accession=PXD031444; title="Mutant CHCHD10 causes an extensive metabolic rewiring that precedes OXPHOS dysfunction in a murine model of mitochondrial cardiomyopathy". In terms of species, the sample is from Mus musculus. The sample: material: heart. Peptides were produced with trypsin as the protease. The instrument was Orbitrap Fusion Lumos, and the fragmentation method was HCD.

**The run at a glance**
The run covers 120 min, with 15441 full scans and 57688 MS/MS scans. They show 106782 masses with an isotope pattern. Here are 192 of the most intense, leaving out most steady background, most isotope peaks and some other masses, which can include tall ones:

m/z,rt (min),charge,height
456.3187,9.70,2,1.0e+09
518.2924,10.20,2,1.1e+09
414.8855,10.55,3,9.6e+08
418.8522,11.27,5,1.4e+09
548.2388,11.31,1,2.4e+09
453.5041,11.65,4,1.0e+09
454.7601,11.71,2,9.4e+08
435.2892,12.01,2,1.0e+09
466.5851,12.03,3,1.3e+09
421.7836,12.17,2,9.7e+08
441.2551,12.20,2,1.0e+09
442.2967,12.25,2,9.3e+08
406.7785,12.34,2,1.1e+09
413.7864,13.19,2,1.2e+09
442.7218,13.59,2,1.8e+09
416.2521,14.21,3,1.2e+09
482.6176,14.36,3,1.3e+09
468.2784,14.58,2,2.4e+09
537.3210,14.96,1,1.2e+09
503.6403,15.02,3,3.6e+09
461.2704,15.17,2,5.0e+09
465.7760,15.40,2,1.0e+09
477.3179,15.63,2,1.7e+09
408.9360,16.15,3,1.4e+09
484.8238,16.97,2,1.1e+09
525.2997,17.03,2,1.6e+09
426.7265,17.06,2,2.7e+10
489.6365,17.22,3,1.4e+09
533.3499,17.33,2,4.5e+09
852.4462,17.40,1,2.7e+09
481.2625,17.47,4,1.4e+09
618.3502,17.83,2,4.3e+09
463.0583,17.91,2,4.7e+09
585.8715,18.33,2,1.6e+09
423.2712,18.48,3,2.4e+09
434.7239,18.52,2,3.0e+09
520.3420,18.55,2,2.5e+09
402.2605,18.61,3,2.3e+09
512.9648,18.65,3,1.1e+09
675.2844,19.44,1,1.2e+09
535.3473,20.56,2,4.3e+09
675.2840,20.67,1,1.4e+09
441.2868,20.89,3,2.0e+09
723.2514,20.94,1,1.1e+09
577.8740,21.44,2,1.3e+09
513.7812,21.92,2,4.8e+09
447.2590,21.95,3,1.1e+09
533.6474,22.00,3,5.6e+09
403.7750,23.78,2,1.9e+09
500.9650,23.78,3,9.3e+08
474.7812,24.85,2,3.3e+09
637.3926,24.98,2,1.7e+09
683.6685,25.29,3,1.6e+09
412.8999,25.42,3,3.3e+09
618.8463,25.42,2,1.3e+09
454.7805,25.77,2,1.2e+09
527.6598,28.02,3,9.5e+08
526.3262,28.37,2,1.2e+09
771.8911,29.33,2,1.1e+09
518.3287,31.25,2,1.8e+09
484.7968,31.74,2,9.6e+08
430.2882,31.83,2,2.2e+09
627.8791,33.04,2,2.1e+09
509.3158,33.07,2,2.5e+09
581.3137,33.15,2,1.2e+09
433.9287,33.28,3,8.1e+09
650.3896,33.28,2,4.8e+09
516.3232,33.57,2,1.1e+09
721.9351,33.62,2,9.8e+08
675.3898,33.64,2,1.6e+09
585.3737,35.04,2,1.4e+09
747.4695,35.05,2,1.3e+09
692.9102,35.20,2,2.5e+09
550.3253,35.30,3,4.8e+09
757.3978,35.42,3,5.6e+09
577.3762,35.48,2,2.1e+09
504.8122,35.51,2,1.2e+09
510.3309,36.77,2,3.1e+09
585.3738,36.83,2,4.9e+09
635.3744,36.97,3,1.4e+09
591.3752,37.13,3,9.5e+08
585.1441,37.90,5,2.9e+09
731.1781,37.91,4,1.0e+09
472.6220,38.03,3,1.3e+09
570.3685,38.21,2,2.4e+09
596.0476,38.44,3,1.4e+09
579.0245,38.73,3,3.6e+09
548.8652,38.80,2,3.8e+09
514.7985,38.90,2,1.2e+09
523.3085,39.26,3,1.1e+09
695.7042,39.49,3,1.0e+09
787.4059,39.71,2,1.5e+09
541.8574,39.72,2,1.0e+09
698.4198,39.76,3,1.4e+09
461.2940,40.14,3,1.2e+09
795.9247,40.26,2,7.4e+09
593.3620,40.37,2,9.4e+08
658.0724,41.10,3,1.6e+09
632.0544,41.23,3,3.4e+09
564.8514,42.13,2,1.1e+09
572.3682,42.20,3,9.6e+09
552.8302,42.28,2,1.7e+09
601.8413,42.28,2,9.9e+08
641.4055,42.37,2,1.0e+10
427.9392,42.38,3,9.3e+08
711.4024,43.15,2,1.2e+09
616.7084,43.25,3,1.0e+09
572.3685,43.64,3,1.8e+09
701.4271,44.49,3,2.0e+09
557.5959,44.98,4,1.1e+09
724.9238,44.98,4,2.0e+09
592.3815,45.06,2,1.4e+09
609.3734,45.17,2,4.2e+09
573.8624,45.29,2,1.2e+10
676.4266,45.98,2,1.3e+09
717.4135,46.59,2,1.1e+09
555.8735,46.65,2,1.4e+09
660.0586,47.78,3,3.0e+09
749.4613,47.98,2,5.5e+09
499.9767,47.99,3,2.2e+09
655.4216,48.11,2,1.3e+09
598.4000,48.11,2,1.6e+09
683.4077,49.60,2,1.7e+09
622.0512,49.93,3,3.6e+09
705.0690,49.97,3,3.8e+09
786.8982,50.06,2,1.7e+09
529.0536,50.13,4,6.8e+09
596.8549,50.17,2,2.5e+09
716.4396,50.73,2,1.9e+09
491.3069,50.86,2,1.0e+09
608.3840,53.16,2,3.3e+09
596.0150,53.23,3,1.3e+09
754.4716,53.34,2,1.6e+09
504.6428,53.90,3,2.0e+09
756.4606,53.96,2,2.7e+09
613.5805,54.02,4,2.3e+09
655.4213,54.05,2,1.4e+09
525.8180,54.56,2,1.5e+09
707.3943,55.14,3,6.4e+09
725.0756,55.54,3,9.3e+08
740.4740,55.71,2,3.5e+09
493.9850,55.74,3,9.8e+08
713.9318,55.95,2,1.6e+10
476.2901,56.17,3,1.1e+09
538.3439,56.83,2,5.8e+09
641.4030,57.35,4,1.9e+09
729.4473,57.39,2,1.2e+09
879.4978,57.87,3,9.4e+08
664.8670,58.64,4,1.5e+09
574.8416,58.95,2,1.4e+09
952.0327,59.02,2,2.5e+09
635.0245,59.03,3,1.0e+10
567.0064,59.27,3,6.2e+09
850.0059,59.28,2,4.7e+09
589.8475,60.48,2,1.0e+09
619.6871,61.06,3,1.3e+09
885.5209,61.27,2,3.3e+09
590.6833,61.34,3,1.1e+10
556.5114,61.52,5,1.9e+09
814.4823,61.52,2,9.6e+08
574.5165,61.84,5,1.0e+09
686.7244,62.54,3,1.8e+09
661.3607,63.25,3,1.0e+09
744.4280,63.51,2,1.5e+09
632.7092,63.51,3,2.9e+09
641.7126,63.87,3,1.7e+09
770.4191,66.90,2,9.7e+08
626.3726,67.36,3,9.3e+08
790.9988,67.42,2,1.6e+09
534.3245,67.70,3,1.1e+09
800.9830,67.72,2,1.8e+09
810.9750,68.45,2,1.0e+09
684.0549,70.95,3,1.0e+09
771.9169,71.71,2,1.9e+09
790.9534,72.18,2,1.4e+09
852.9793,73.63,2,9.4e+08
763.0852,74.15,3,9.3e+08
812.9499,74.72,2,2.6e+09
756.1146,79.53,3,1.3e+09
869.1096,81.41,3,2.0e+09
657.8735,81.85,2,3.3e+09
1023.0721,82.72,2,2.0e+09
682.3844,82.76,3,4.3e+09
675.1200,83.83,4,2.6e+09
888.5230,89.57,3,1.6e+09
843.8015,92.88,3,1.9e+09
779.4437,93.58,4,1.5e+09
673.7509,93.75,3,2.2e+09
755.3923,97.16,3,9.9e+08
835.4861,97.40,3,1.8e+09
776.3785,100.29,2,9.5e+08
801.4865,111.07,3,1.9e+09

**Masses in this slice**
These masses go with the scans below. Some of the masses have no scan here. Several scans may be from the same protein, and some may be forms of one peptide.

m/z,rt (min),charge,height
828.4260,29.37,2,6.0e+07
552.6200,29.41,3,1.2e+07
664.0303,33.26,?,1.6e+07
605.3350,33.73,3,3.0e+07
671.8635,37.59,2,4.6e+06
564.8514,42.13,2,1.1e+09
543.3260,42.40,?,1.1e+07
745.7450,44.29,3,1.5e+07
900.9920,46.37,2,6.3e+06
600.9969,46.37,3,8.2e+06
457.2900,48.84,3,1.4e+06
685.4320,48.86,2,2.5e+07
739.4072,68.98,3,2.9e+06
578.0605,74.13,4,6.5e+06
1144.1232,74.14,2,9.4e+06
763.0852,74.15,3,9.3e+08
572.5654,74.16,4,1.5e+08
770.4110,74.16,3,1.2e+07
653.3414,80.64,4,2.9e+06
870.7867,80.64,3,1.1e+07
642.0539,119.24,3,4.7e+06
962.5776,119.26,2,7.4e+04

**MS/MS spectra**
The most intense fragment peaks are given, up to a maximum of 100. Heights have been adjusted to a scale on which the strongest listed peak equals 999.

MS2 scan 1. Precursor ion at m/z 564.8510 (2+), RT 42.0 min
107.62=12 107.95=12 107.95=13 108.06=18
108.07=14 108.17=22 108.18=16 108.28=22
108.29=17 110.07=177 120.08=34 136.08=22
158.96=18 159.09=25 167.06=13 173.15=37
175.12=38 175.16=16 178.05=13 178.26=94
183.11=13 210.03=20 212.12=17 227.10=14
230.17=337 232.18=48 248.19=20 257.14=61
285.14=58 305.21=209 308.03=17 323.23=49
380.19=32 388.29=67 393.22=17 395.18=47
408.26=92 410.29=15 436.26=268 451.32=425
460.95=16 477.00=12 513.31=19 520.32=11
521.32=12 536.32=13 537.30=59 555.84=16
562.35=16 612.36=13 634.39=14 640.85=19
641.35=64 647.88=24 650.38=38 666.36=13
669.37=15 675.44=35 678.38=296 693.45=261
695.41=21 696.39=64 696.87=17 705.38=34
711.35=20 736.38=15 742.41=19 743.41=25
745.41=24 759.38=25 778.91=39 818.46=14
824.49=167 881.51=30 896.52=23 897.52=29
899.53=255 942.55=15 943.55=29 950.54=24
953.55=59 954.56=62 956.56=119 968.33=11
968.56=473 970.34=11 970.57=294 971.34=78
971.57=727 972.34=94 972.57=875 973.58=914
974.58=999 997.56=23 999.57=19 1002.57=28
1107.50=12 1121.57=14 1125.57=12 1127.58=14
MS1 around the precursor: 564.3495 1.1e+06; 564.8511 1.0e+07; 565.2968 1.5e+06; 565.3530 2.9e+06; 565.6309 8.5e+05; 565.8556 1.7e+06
Likeliest peptide: unassigned

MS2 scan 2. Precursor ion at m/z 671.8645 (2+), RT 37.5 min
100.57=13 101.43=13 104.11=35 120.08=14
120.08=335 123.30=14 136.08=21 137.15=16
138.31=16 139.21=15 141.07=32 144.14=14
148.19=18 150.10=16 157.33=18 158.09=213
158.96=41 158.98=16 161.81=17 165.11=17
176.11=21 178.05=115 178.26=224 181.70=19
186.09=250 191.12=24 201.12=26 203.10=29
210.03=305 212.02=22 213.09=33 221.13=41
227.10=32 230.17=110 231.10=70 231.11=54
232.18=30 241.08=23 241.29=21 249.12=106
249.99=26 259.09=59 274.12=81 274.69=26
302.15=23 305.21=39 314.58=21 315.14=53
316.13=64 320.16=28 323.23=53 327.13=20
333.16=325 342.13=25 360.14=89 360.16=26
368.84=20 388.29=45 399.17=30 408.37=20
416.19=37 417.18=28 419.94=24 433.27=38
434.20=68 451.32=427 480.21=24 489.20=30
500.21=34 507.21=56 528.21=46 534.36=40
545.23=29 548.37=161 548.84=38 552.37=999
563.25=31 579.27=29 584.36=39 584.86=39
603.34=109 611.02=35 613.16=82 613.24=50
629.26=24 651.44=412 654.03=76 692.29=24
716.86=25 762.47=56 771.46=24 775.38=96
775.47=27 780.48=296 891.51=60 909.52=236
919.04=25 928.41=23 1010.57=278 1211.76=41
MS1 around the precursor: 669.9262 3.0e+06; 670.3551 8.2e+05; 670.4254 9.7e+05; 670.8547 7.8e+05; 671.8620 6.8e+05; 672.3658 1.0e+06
Likeliest peptide: NAFTEEVTK[TMTpro]
Est. probability: 99%
Alternative assignments: -
Protein: Dehydrogenase/reductase SDR family member 7 (Dhrs7, Q9CXR1)
Annotated peaks:
mz,ion
451.32,y1
552.37,y2
651.44,y3
780.48,y4
909.52,y5
1010.57,y6
186.09,b2
333.16,b3
434.20,b4
563.25,b5
692.29,b6
534.36,y2-18
762.47,y4-18
891.51,y5-18
315.14,b3-18
316.13,b3-17
416.19,b4-18
417.18,b4-17
545.23,b5-18
158.09,a2
201.12,internal VT
203.10,internal TE-28
213.09,internal TE-18
221.13,internal FT-28
231.10,internal TE
231.11,internal FT-18
241.08,internal EE-18
249.12,internal FT
259.09,internal EE
302.15,internal AFT-18
320.16,internal AFT
507.21,internal FTEE
120.08,immonium F
305.21,intact tag

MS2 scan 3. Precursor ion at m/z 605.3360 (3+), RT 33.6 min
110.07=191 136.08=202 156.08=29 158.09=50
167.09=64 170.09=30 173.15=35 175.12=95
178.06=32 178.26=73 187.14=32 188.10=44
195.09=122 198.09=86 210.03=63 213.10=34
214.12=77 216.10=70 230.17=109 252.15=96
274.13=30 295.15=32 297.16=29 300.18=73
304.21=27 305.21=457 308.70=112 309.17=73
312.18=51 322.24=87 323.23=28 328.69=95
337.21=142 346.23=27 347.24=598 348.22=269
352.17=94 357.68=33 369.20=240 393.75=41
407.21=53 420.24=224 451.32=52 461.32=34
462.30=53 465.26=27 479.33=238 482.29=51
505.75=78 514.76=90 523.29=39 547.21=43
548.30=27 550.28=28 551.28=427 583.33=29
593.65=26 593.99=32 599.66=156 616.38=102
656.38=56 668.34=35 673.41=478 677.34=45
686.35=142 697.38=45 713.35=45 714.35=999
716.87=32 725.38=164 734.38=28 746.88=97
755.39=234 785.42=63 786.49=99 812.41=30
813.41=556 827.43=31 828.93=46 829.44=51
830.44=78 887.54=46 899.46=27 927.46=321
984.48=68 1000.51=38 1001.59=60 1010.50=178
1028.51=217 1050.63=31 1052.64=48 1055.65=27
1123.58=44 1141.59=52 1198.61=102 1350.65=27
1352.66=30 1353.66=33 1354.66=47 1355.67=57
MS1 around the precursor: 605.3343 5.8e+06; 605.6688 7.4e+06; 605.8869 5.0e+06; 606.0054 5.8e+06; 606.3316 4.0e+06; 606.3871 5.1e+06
Likeliest peptide: no confident match

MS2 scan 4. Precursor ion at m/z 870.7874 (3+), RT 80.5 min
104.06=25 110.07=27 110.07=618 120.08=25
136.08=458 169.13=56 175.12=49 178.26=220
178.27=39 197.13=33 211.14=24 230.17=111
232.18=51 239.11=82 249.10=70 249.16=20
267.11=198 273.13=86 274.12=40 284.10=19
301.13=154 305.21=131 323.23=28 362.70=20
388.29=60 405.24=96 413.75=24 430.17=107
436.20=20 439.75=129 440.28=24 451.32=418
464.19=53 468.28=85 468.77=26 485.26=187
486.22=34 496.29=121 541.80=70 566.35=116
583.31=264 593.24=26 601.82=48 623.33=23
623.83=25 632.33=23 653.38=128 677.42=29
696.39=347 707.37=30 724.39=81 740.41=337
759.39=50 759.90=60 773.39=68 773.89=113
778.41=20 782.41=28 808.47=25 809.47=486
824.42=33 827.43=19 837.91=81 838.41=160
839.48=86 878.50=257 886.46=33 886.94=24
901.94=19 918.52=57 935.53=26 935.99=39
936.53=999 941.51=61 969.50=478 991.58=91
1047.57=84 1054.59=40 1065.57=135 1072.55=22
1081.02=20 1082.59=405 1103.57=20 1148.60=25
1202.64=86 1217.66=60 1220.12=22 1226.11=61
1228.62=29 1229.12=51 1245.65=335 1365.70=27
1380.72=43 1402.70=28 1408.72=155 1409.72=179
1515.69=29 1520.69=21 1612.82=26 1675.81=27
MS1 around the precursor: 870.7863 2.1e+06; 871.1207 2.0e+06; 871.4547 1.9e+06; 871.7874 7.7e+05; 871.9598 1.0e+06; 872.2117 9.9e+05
Likeliest peptide: [TMTpro]-YDLLC[Carbamidomethyl]LYYHEPVSSDK[TMTpro]
Est. probability: 99%
Alternative assignments: -
Protein: Calsequestrin-2 (Casq2, O09161)
Annotated peaks:
mz,ion
451.32,y1
566.35,y2
653.38,y3
740.41,y4
839.48,y5
936.53,y6
468.77,y6^2
1065.57,y7
1202.64,y8
601.82,y8^2
1365.70,y9
468.28,b1
583.31,b2
696.39,b3
809.47,b4
969.50,b5
1082.59,b6
1245.65,b7
1408.72,b8
773.39,b9^2
837.91,b10^2
918.52,y6-18
1047.57,y7-18
440.28,a1
941.51,a5
1054.59,a6
1217.66,a7
1380.72,a8
169.13,internal PV-28
197.13,internal PV
239.11,internal HE-28
249.10,internal HE-18
267.11,internal HE
273.13,internal YH-28
274.12,internal LC[Carbamidomethyl]
301.13,internal YH
430.17,internal YHE
464.19,internal YYH
486.22,internal PVSSD
593.24,internal YYHE
110.07,immonium H
136.08,immonium Y
305.21,intact tag
773.89,b9^2 iso1
838.41,b10^2 iso1
1409.72,b8 iso1

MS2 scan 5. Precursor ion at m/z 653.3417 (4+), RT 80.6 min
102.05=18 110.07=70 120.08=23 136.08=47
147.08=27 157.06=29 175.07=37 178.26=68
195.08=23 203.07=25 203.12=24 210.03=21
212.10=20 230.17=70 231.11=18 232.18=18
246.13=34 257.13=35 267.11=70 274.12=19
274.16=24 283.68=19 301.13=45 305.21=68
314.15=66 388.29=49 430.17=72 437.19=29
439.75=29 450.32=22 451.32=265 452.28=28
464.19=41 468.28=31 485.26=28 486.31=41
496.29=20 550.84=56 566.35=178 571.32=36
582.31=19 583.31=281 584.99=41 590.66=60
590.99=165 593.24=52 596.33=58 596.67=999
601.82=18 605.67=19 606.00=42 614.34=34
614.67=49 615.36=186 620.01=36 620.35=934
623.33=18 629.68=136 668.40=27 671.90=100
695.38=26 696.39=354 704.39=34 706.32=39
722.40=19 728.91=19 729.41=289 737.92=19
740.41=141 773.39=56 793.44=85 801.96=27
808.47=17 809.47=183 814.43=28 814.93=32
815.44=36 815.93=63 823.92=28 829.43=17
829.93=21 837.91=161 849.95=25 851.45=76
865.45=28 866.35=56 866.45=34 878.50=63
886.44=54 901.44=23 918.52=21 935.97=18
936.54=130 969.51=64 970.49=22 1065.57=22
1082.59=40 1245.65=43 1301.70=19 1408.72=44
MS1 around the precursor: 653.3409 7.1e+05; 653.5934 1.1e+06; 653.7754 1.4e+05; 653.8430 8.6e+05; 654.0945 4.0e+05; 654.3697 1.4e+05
The same neutral mass as scan 4, in a different charge state and at about the same time. Shared peaks include scan 4's b9^2, b10^2, y1, y2, y4, y6, y7 and y8^2.
Likeliest peptide: [TMTpro]-YDLLC[Carbamidomethyl]LYYHEPVSSDK[TMTpro]
Est. probability: 99%
Alternative assignments: -
Protein: Calsequestrin-2 (Casq2, O09161)
Annotated peaks:
mz,ion
451.32,y1
566.35,y2
283.68,y2^2
740.41,y4
936.54,y6
1065.57,y7
601.82,y8^2
901.44,y12^2
468.28,b1
583.31,b2
696.39,b3
809.47,b4
969.51,b5
1082.59,b6
1245.65,b7
1408.72,b8
773.39,b9^2
837.91,b10^2
886.44,b11^2
935.97,b12^2
722.40,y4-18
918.52,y6-18
970.49,b13-18^2
668.40,a3
430.17,internal YHE
437.19,internal C[Carbamidomethyl]LY
464.19,internal YYH
593.24,internal YYHE
102.05,immonium E
110.07,immonium H
136.08,immonium Y
305.21,intact tag

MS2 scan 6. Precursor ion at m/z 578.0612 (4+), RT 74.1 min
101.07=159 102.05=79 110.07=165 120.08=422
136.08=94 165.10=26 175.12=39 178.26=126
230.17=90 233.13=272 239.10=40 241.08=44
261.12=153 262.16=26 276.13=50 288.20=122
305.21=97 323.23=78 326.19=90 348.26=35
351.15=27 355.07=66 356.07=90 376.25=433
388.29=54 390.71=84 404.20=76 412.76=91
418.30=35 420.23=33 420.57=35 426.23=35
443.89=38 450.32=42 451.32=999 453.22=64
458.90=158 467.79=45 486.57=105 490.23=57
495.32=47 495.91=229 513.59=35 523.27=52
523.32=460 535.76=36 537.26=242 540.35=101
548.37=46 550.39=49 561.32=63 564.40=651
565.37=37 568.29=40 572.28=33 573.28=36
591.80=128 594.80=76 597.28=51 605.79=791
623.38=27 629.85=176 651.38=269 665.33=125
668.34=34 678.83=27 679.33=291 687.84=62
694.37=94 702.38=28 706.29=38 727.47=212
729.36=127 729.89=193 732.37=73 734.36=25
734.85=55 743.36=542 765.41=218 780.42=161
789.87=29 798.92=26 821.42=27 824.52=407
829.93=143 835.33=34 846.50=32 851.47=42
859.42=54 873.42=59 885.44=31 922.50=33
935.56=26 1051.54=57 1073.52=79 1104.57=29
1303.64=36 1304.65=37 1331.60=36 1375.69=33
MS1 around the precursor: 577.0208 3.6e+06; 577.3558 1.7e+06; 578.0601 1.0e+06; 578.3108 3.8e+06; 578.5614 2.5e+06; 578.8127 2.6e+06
Likeliest peptide: no peptide assigned

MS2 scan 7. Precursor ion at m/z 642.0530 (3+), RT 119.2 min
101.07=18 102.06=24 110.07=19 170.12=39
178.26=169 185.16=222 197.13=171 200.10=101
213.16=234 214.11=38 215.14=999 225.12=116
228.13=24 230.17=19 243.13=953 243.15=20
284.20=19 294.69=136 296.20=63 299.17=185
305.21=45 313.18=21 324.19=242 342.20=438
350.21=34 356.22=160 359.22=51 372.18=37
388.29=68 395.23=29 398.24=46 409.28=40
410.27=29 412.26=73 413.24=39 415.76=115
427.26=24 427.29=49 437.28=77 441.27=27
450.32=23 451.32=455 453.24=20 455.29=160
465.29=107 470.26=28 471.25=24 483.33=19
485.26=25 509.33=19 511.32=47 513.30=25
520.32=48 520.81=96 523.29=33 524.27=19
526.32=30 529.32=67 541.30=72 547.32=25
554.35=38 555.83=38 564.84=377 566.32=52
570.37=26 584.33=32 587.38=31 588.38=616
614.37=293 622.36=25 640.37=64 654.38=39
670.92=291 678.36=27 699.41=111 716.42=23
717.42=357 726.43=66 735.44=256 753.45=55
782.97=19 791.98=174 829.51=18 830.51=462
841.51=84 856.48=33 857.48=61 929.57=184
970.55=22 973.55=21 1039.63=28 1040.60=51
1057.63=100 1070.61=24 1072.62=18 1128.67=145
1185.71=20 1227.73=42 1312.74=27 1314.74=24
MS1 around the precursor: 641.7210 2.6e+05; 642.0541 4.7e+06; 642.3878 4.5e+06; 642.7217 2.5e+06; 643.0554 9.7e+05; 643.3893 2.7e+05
Likeliest peptide: EIVLELVAQVLEHK[TMTpro]
Est. probability: 99%
Alternative assignments: -
Protein: Calsequestrin-2 (Casq2, O09161)
Annotated peaks:
mz,ion
451.32,y1
588.38,y2
294.69,y2^2
717.42,y3
359.22,y3^2
830.51,y4
415.76,y4^2
929.57,y5
465.29,y5^2
1057.63,y6
529.32,y6^2
1128.67,y7
564.84,y7^2
1227.73,y8
614.37,y8^2
670.92,y9^2
735.44,y10^2
791.98,y11^2
841.51,y12^2
243.13,b2
342.20,b3
455.29,b4
584.33,b5
570.37,y2-18
699.41,y3-18
350.21,y3-18^2
1039.63,y6-18
1040.60,y6-17
520.32,y6-18^2
520.81,y6-17^2
555.83,y7-18^2
726.43,y10-18^2
782.97,y11-18^2
225.12,b2-18
324.19,b3-18
437.28,b4-18
566.32,b5-18
102.06,a1
215.14,a2
427.29,a4
185.16,internal IV-28
200.10,internal AQ
213.16,internal IV
228.13,internal QV
284.20,internal LVA
299.17,internal VAQ
356.22,internal LEL
398.24,internal VAQV
412.26,internal LVAQ
413.24,internal ELVA
470.26,internal QVLE
101.07,immonium Q
110.07,immonium H
305.21,intact tag

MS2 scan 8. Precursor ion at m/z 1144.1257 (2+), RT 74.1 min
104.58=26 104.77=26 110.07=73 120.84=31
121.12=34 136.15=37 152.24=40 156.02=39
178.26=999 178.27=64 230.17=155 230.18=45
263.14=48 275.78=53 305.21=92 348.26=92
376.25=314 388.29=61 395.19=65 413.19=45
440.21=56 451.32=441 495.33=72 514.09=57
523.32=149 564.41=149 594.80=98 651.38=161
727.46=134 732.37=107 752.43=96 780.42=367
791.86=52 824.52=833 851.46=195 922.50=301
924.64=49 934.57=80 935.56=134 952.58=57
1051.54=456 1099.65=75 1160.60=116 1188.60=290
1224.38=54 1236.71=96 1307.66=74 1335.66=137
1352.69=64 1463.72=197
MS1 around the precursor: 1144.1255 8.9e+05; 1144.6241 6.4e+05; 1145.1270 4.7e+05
Likeliest peptide: [TMTpro]-AFQEAAEHFQPYIK[TMTpro]
Est. probability: 99%
Alternative assignments: -
Protein: Calsequestrin-2 (Casq2, O09161)
Annotated peaks:
mz,ion
451.32,y1
564.41,y2
727.46,y3
824.52,y4
952.58,y5
1099.65,y6
1236.71,y7
376.25,b1
523.32,b2
651.38,b3
780.42,b4
851.46,b5
922.50,b6
1051.54,b7
1188.60,b8
594.80,b8^2
1335.66,b9
1463.72,b10
732.37,b10^2
935.56,y5-17
348.26,a1
495.33,a2
752.43,a4
1160.60,a8
1307.66,a9
413.19,internal HFQ
110.07,immonium H
305.21,intact tag

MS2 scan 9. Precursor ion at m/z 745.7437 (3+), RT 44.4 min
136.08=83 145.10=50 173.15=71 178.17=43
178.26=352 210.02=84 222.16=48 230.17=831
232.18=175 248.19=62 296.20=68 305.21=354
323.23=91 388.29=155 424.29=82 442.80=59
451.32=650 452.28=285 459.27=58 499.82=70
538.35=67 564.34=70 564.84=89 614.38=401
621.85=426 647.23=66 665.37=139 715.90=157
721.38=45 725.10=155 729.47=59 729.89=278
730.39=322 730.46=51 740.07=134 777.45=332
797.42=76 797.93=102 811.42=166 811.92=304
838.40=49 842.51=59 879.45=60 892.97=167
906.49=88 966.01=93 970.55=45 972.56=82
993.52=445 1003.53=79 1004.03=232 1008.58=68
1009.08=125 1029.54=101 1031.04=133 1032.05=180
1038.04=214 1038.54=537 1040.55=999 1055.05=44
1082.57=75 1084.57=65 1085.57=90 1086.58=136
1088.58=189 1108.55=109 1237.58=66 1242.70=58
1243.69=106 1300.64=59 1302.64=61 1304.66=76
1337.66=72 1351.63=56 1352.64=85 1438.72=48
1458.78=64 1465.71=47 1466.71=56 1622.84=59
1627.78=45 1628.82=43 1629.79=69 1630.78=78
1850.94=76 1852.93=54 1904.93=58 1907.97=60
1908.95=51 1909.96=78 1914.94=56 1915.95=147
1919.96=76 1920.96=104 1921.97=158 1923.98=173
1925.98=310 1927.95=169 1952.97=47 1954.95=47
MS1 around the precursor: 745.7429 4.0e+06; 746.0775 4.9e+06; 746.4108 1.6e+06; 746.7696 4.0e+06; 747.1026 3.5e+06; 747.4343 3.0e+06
Likeliest peptide: [TMTpro]-FK[TMTpro]NEDSEYYK[TMTpro]
Est. probability: 99%
Alternative assignments: -
Protein: Calsequestrin-2 (Casq2, O09161)
Annotated peaks:
mz,ion
451.32,y1
614.38,y2
777.45,y3
906.49,y4
993.52,y5
1108.55,y6
1237.58,y7
1351.63,y8
452.28,b1
442.80,b2^2
499.82,b3^2
564.34,b4^2
1242.70,b5
621.85,b5^2
665.37,b6^2
1458.78,b7
729.89,b7^2
811.42,b8^2
721.38,b7-17^2
424.29,a1
740.07,precursor-17^3
136.08,immonium Y
305.21,intact tag
564.84,b4^2 iso1
730.39,b7^2 iso1
811.92,b8^2 iso1
1352.64,y8 iso1

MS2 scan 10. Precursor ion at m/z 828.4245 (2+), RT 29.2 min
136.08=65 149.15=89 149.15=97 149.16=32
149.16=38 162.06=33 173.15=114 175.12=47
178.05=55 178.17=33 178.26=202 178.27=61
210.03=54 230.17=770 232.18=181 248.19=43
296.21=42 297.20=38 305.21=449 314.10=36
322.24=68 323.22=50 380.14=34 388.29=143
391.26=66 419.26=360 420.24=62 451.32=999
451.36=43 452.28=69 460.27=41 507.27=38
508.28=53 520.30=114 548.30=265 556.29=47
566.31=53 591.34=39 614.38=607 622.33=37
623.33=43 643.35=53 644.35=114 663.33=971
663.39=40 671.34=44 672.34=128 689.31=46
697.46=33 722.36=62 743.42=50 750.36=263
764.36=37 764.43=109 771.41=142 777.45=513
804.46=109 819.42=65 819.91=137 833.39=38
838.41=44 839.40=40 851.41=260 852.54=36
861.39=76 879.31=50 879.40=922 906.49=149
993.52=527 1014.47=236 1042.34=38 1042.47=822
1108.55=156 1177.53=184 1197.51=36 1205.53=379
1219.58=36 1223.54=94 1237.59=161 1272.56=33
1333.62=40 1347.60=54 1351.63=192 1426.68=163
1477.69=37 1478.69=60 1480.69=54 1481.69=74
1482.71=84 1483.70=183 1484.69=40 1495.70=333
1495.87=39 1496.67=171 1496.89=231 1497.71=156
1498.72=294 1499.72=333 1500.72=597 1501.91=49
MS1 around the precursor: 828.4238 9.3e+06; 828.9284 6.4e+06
Against scan 9, this peptide measures about 579.37 Da lighter. Shared peaks include scan 9's y1, y2, y3, y4, y5, y6 and y7. Shifted by that mass: scan 9's b5 to 663.33 (b3 here), b7 to 879.40 (b5 here).
Likeliest peptide: [TMTpro]-NEDSEYYK[TMTpro]
Est. probability: 99%
Alternative assignments: -
Protein: Calsequestrin-2 (Casq2, O09161)
Annotated peaks:
mz,ion
451.32,y1
614.38,y2
777.45,y3
906.49,y4
993.52,y5
1108.55,y6
1237.59,y7
419.26,b1
548.30,b2
663.33,b3
750.36,b4
879.40,b5
1042.47,b6
1205.53,b7
1219.58,y7-18
861.39,b5-18
391.26,a1
520.30,a2
722.36,a4
851.41,a5
1014.47,a6
1177.53,a7
819.42,precursor-18^2
819.91,precursor-17^2
380.14,internal SEY
136.08,immonium Y
305.21,intact tag

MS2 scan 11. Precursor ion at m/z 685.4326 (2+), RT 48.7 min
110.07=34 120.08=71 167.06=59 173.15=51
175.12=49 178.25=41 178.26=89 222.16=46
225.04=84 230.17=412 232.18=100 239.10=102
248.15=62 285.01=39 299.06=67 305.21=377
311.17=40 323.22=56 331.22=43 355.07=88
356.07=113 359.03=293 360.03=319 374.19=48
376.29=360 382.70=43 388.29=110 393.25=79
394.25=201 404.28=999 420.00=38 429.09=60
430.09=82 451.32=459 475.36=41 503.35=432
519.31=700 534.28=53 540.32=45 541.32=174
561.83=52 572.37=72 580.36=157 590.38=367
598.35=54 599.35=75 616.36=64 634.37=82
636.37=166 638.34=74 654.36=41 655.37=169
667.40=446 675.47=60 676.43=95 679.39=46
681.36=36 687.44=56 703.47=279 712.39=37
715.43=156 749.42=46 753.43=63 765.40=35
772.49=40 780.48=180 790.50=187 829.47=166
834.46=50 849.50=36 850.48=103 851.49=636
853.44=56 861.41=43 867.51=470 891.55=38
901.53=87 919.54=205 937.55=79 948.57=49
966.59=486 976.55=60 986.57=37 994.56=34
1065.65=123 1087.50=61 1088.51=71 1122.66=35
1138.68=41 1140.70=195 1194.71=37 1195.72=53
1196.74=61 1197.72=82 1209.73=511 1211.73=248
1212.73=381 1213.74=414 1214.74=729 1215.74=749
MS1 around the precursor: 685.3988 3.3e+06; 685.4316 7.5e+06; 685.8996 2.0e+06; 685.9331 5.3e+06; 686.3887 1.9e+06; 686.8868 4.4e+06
Likeliest peptide: [TMTpro]-VVSLSEK[TMTpro]
Est. probability: 99%
Alternative assignments: -
Protein: Calsequestrin-2 (Casq2, O09161)
Annotated peaks:
mz,ion
451.32,y1
580.36,y2
667.40,y3
780.48,y4
867.51,y5
966.59,y6
404.28,b1
503.35,b2
590.38,b3
703.47,b4
790.50,b5
919.54,b6
849.50,y5-18
850.48,y5-17
948.57,y6-18
572.37,b3-18
772.49,b5-18
901.53,b6-18
376.29,a1
475.36,a2
675.47,a4
891.55,a6
676.43,precursor-18^2
305.21,intact tag

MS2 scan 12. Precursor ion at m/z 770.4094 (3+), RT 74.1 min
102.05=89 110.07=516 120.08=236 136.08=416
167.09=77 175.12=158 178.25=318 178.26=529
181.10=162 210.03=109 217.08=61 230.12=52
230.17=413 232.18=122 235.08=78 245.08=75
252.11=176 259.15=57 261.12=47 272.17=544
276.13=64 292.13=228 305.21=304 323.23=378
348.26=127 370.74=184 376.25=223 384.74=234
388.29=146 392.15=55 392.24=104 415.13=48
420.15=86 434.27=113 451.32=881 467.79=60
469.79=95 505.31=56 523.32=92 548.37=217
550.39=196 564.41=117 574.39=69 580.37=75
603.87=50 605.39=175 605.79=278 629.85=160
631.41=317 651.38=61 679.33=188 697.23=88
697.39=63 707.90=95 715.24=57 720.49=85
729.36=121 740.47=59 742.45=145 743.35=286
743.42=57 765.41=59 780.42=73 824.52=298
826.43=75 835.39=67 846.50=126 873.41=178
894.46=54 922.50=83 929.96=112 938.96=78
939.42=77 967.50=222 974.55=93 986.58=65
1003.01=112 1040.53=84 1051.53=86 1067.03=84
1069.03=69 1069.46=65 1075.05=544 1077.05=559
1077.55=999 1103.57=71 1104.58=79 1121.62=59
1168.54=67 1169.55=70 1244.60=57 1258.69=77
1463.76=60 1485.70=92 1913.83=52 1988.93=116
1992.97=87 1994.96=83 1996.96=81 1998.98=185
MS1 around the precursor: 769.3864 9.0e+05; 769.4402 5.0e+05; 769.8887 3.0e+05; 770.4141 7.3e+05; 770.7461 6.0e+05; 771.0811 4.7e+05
Likeliest peptide: no reliable match

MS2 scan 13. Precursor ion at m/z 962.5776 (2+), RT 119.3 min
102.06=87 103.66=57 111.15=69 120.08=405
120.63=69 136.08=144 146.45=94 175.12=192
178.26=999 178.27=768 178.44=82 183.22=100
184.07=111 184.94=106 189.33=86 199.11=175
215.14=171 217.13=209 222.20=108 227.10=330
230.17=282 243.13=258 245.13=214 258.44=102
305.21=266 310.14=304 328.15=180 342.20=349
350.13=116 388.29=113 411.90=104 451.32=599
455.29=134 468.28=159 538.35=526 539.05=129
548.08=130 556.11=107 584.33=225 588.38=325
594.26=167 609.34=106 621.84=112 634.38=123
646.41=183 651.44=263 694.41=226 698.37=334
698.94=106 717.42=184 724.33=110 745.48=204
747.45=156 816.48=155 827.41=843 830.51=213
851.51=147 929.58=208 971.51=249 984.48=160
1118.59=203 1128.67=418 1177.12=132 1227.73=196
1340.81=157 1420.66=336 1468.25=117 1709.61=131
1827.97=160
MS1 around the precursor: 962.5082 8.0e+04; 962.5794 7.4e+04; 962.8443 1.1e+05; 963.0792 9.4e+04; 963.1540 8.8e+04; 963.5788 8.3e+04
Same neutral mass as scan 7, in a different charge state and at about the same time. Shared peaks include that scan's b5, y1, y2, y3, y4, y5, y7 and y8.
Likeliest peptide: EIVLELVAQVLEHK[TMTpro]
Est. probability: 98%
Alternative assignments: -
Protein: Calsequestrin-2 (Casq2, O09161)
Annotated peaks:
mz,ion
451.32,y1
588.38,y2
717.42,y3
830.51,y4
929.58,y5
1128.67,y7
1227.73,y8
1340.81,y9
243.13,b2
342.20,b3
455.29,b4
584.33,b5
102.06,a1
215.14,a2
305.21,intact tag

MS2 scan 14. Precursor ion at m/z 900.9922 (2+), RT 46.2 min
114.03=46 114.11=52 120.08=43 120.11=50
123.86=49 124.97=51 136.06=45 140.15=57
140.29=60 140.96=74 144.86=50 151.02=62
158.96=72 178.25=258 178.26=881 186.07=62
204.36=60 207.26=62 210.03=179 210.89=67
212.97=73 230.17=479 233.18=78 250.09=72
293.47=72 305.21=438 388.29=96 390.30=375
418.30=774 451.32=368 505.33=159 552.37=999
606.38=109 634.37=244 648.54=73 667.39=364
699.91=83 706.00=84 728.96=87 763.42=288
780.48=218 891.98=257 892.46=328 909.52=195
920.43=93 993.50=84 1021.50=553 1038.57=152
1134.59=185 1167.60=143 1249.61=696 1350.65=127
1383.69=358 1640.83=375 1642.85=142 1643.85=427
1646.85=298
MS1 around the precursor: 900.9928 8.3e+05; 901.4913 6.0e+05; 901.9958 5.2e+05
Likeliest peptide: [TMTpro]-ISEEEELDTK[TMTpro]
Est. probability: 99%
Alternative assignments: -
Protein: Astrocytic phosphoprotein PEA-15 (Pea15, Q62048)
Annotated peaks:
mz,ion
451.32,y1
552.37,y2
667.39,y3
780.48,y4
909.52,y5
1038.57,y6
1167.60,y7
1383.69,y9
418.30,b1
505.33,b2
634.37,b3
763.42,b4
892.46,b5
1021.50,b6
1134.59,b7
1249.61,b8
1350.65,b9
390.30,a1
606.38,a3
993.50,a6
891.98,precursor-18^2
305.21,intact tag

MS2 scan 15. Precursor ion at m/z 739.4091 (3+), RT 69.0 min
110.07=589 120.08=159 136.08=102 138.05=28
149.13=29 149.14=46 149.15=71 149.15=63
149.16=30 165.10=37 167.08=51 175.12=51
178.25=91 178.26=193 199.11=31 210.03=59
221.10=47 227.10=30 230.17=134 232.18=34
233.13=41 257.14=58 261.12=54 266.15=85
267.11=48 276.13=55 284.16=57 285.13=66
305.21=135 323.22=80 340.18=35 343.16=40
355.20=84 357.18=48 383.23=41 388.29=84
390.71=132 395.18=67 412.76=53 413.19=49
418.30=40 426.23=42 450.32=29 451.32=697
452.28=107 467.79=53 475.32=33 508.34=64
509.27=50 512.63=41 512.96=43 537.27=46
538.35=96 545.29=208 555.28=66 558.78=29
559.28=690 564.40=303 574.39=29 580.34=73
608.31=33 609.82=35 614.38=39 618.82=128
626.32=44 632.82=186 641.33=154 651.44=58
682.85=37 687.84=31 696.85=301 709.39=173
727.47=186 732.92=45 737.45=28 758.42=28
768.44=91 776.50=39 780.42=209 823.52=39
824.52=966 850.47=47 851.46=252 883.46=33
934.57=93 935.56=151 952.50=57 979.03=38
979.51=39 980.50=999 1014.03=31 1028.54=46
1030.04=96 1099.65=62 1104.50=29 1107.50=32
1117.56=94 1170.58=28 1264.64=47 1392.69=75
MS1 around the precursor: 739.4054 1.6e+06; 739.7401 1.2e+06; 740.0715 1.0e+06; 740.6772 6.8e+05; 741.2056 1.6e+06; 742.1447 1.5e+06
Against scan 8, this peptide measures about 71.03 Da lighter. Shared peaks include scan 8's y1, y2, y3, y4 and y6. Shifted by that mass: that scan's b2 to 452.28 (b1 here), b3 to 580.34 (b2 here), b4 to 709.39 (b3 here), b5 to 780.42 (b4 here), b6 to 851.46 (b5 here).
Likeliest peptide: [TMTpro]-FQEAAEHFQPYIK[TMTpro]
Est. probability: 99%
Alternative assignments: -
Protein: Calsequestrin-2 (Casq2, O09161)
Annotated peaks:
mz,ion
451.32,y1
564.40,y2
727.47,y3
824.52,y4
412.76,y4^2
1099.65,y6
452.28,b1
580.34,b2
709.39,b3
780.42,b4
851.46,b5
980.50,b6
1117.56,b7
559.28,b7^2
1264.64,b8
632.82,b8^2
1392.69,b9
696.85,b9^2
883.46,b12^2
935.56,y5-17
687.84,b9-18^2
233.13,internal PY-28
257.14,internal HF-28
261.12,internal PY
267.11,internal EH
276.13,internal FQ
285.13,internal HF
413.19,internal HFQ
110.07,immonium H
120.08,immonium F
136.08,immonium Y
305.21,intact tag

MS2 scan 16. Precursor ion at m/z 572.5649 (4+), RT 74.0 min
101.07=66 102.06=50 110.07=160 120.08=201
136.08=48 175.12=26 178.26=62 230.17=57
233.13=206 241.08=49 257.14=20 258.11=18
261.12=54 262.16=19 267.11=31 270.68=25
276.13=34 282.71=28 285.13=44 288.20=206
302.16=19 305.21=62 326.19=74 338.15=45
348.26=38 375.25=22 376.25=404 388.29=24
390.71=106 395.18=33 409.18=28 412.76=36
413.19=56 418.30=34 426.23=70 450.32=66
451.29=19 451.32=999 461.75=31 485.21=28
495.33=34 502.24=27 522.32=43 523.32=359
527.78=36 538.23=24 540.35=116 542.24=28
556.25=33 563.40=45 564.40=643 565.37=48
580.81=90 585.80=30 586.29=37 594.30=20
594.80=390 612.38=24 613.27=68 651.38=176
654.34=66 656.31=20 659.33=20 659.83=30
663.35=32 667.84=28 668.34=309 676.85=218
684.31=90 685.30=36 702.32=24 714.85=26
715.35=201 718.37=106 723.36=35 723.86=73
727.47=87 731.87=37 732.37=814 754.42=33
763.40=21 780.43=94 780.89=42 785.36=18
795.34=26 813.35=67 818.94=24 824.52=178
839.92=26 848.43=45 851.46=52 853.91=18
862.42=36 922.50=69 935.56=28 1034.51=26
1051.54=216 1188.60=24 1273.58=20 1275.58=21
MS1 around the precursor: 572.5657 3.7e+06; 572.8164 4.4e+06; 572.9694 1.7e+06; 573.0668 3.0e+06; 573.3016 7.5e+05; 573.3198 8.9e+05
The same neutral mass as scan 8, in a different charge state and at about the same time. Shared peaks include that scan's b7, b8, b8^2, b10^2, y1, y2, y3 and y4.
Likeliest peptide: [TMTpro]-AFQEAAEHFQPYIK[TMTpro]
Est. probability: 99%
Alternative assignments: -
Protein: Calsequestrin-2 (Casq2, O09161)
Annotated peaks:
mz,ion
451.32,y1
564.40,y2
282.71,y2^2
727.47,y3
824.52,y4
412.76,y4^2
754.42,y10^2
818.94,y11^2
376.25,b1
523.32,b2
651.38,b3
780.43,b4
851.46,b5
922.50,b6
1051.54,b7
1188.60,b8
594.80,b8^2
668.34,b9^2
732.37,b10^2
780.89,b11^2
862.42,b12^2
935.56,y5-17
763.40,b4-17
1034.51,b7-17
585.80,b8-18^2
586.29,b8-17^2
659.33,b9-18^2
659.83,b9-17^2
723.36,b10-18^2
723.86,b10-17^2
853.91,b12-17^2
348.26,a1
495.33,a2
233.13,internal PY-28
257.14,internal HF-28
258.11,internal QE
261.12,internal PY
267.11,internal EH
276.13,internal FQ
285.13,internal HF
338.15,internal AEH
409.18,internal AAEH
413.19,internal HFQ
485.21,internal AEHF
542.24,internal EHFQ
101.07,immonium Q
102.06,immonium E
110.07,immonium H
120.08,immonium F
136.08,immonium Y
305.21,intact tag

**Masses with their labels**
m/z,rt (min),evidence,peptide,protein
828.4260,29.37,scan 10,[TMTpro]-NEDSEYYK[TMTpro],Casq2
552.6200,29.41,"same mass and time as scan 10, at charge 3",[TMTpro]-NEDSEYYK[TMTpro],Casq2
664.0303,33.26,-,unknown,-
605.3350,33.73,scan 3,unknown,-
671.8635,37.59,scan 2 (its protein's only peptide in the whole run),NAFTEEVTK[TMTpro],Dhrs7 (rests on one peptide)
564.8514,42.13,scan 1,unknown,-
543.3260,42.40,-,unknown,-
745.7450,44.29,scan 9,[TMTpro]-FK[TMTpro]NEDSEYYK[TMTpro],Casq2
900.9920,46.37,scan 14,[TMTpro]-ISEEEELDTK[TMTpro],Pea15
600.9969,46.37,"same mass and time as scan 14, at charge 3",[TMTpro]-ISEEEELDTK[TMTpro],Pea15
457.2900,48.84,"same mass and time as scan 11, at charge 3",[TMTpro]-VVSLSEK[TMTpro],Casq2
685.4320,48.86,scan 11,[TMTpro]-VVSLSEK[TMTpro],Casq2
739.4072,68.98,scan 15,[TMTpro]-FQEAAEHFQPYIK[TMTpro],Casq2
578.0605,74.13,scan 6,unknown,-
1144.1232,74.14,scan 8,[TMTpro]-AFQEAAEHFQPYIK[TMTpro],Casq2
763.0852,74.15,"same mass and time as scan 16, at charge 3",[TMTpro]-AFQEAAEHFQPYIK[TMTpro],Casq2
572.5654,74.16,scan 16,[TMTpro]-AFQEAAEHFQPYIK[TMTpro],Casq2
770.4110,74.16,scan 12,unknown,-
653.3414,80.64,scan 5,[TMTpro]-YDLLC[Carbamidomethyl]LYYHEPVSSDK[TMTpro],Casq2
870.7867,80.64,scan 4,[TMTpro]-YDLLC[Carbamidomethyl]LYYHEPVSSDK[TMTpro],Casq2
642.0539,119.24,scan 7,EIVLELVAQVLEHK[TMTpro],Casq2
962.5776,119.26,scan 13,EIVLELVAQVLEHK[TMTpro],Casq2

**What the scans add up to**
- Scans 4, 5, 7, 8, 9, 10, 11, 13, 15 and 16: 7 peptides of Calsequestrin-2 (Casq2, O09161). These scans cover residues 34-40, 49-64, 74-87 and 171-194 of its 415 residues.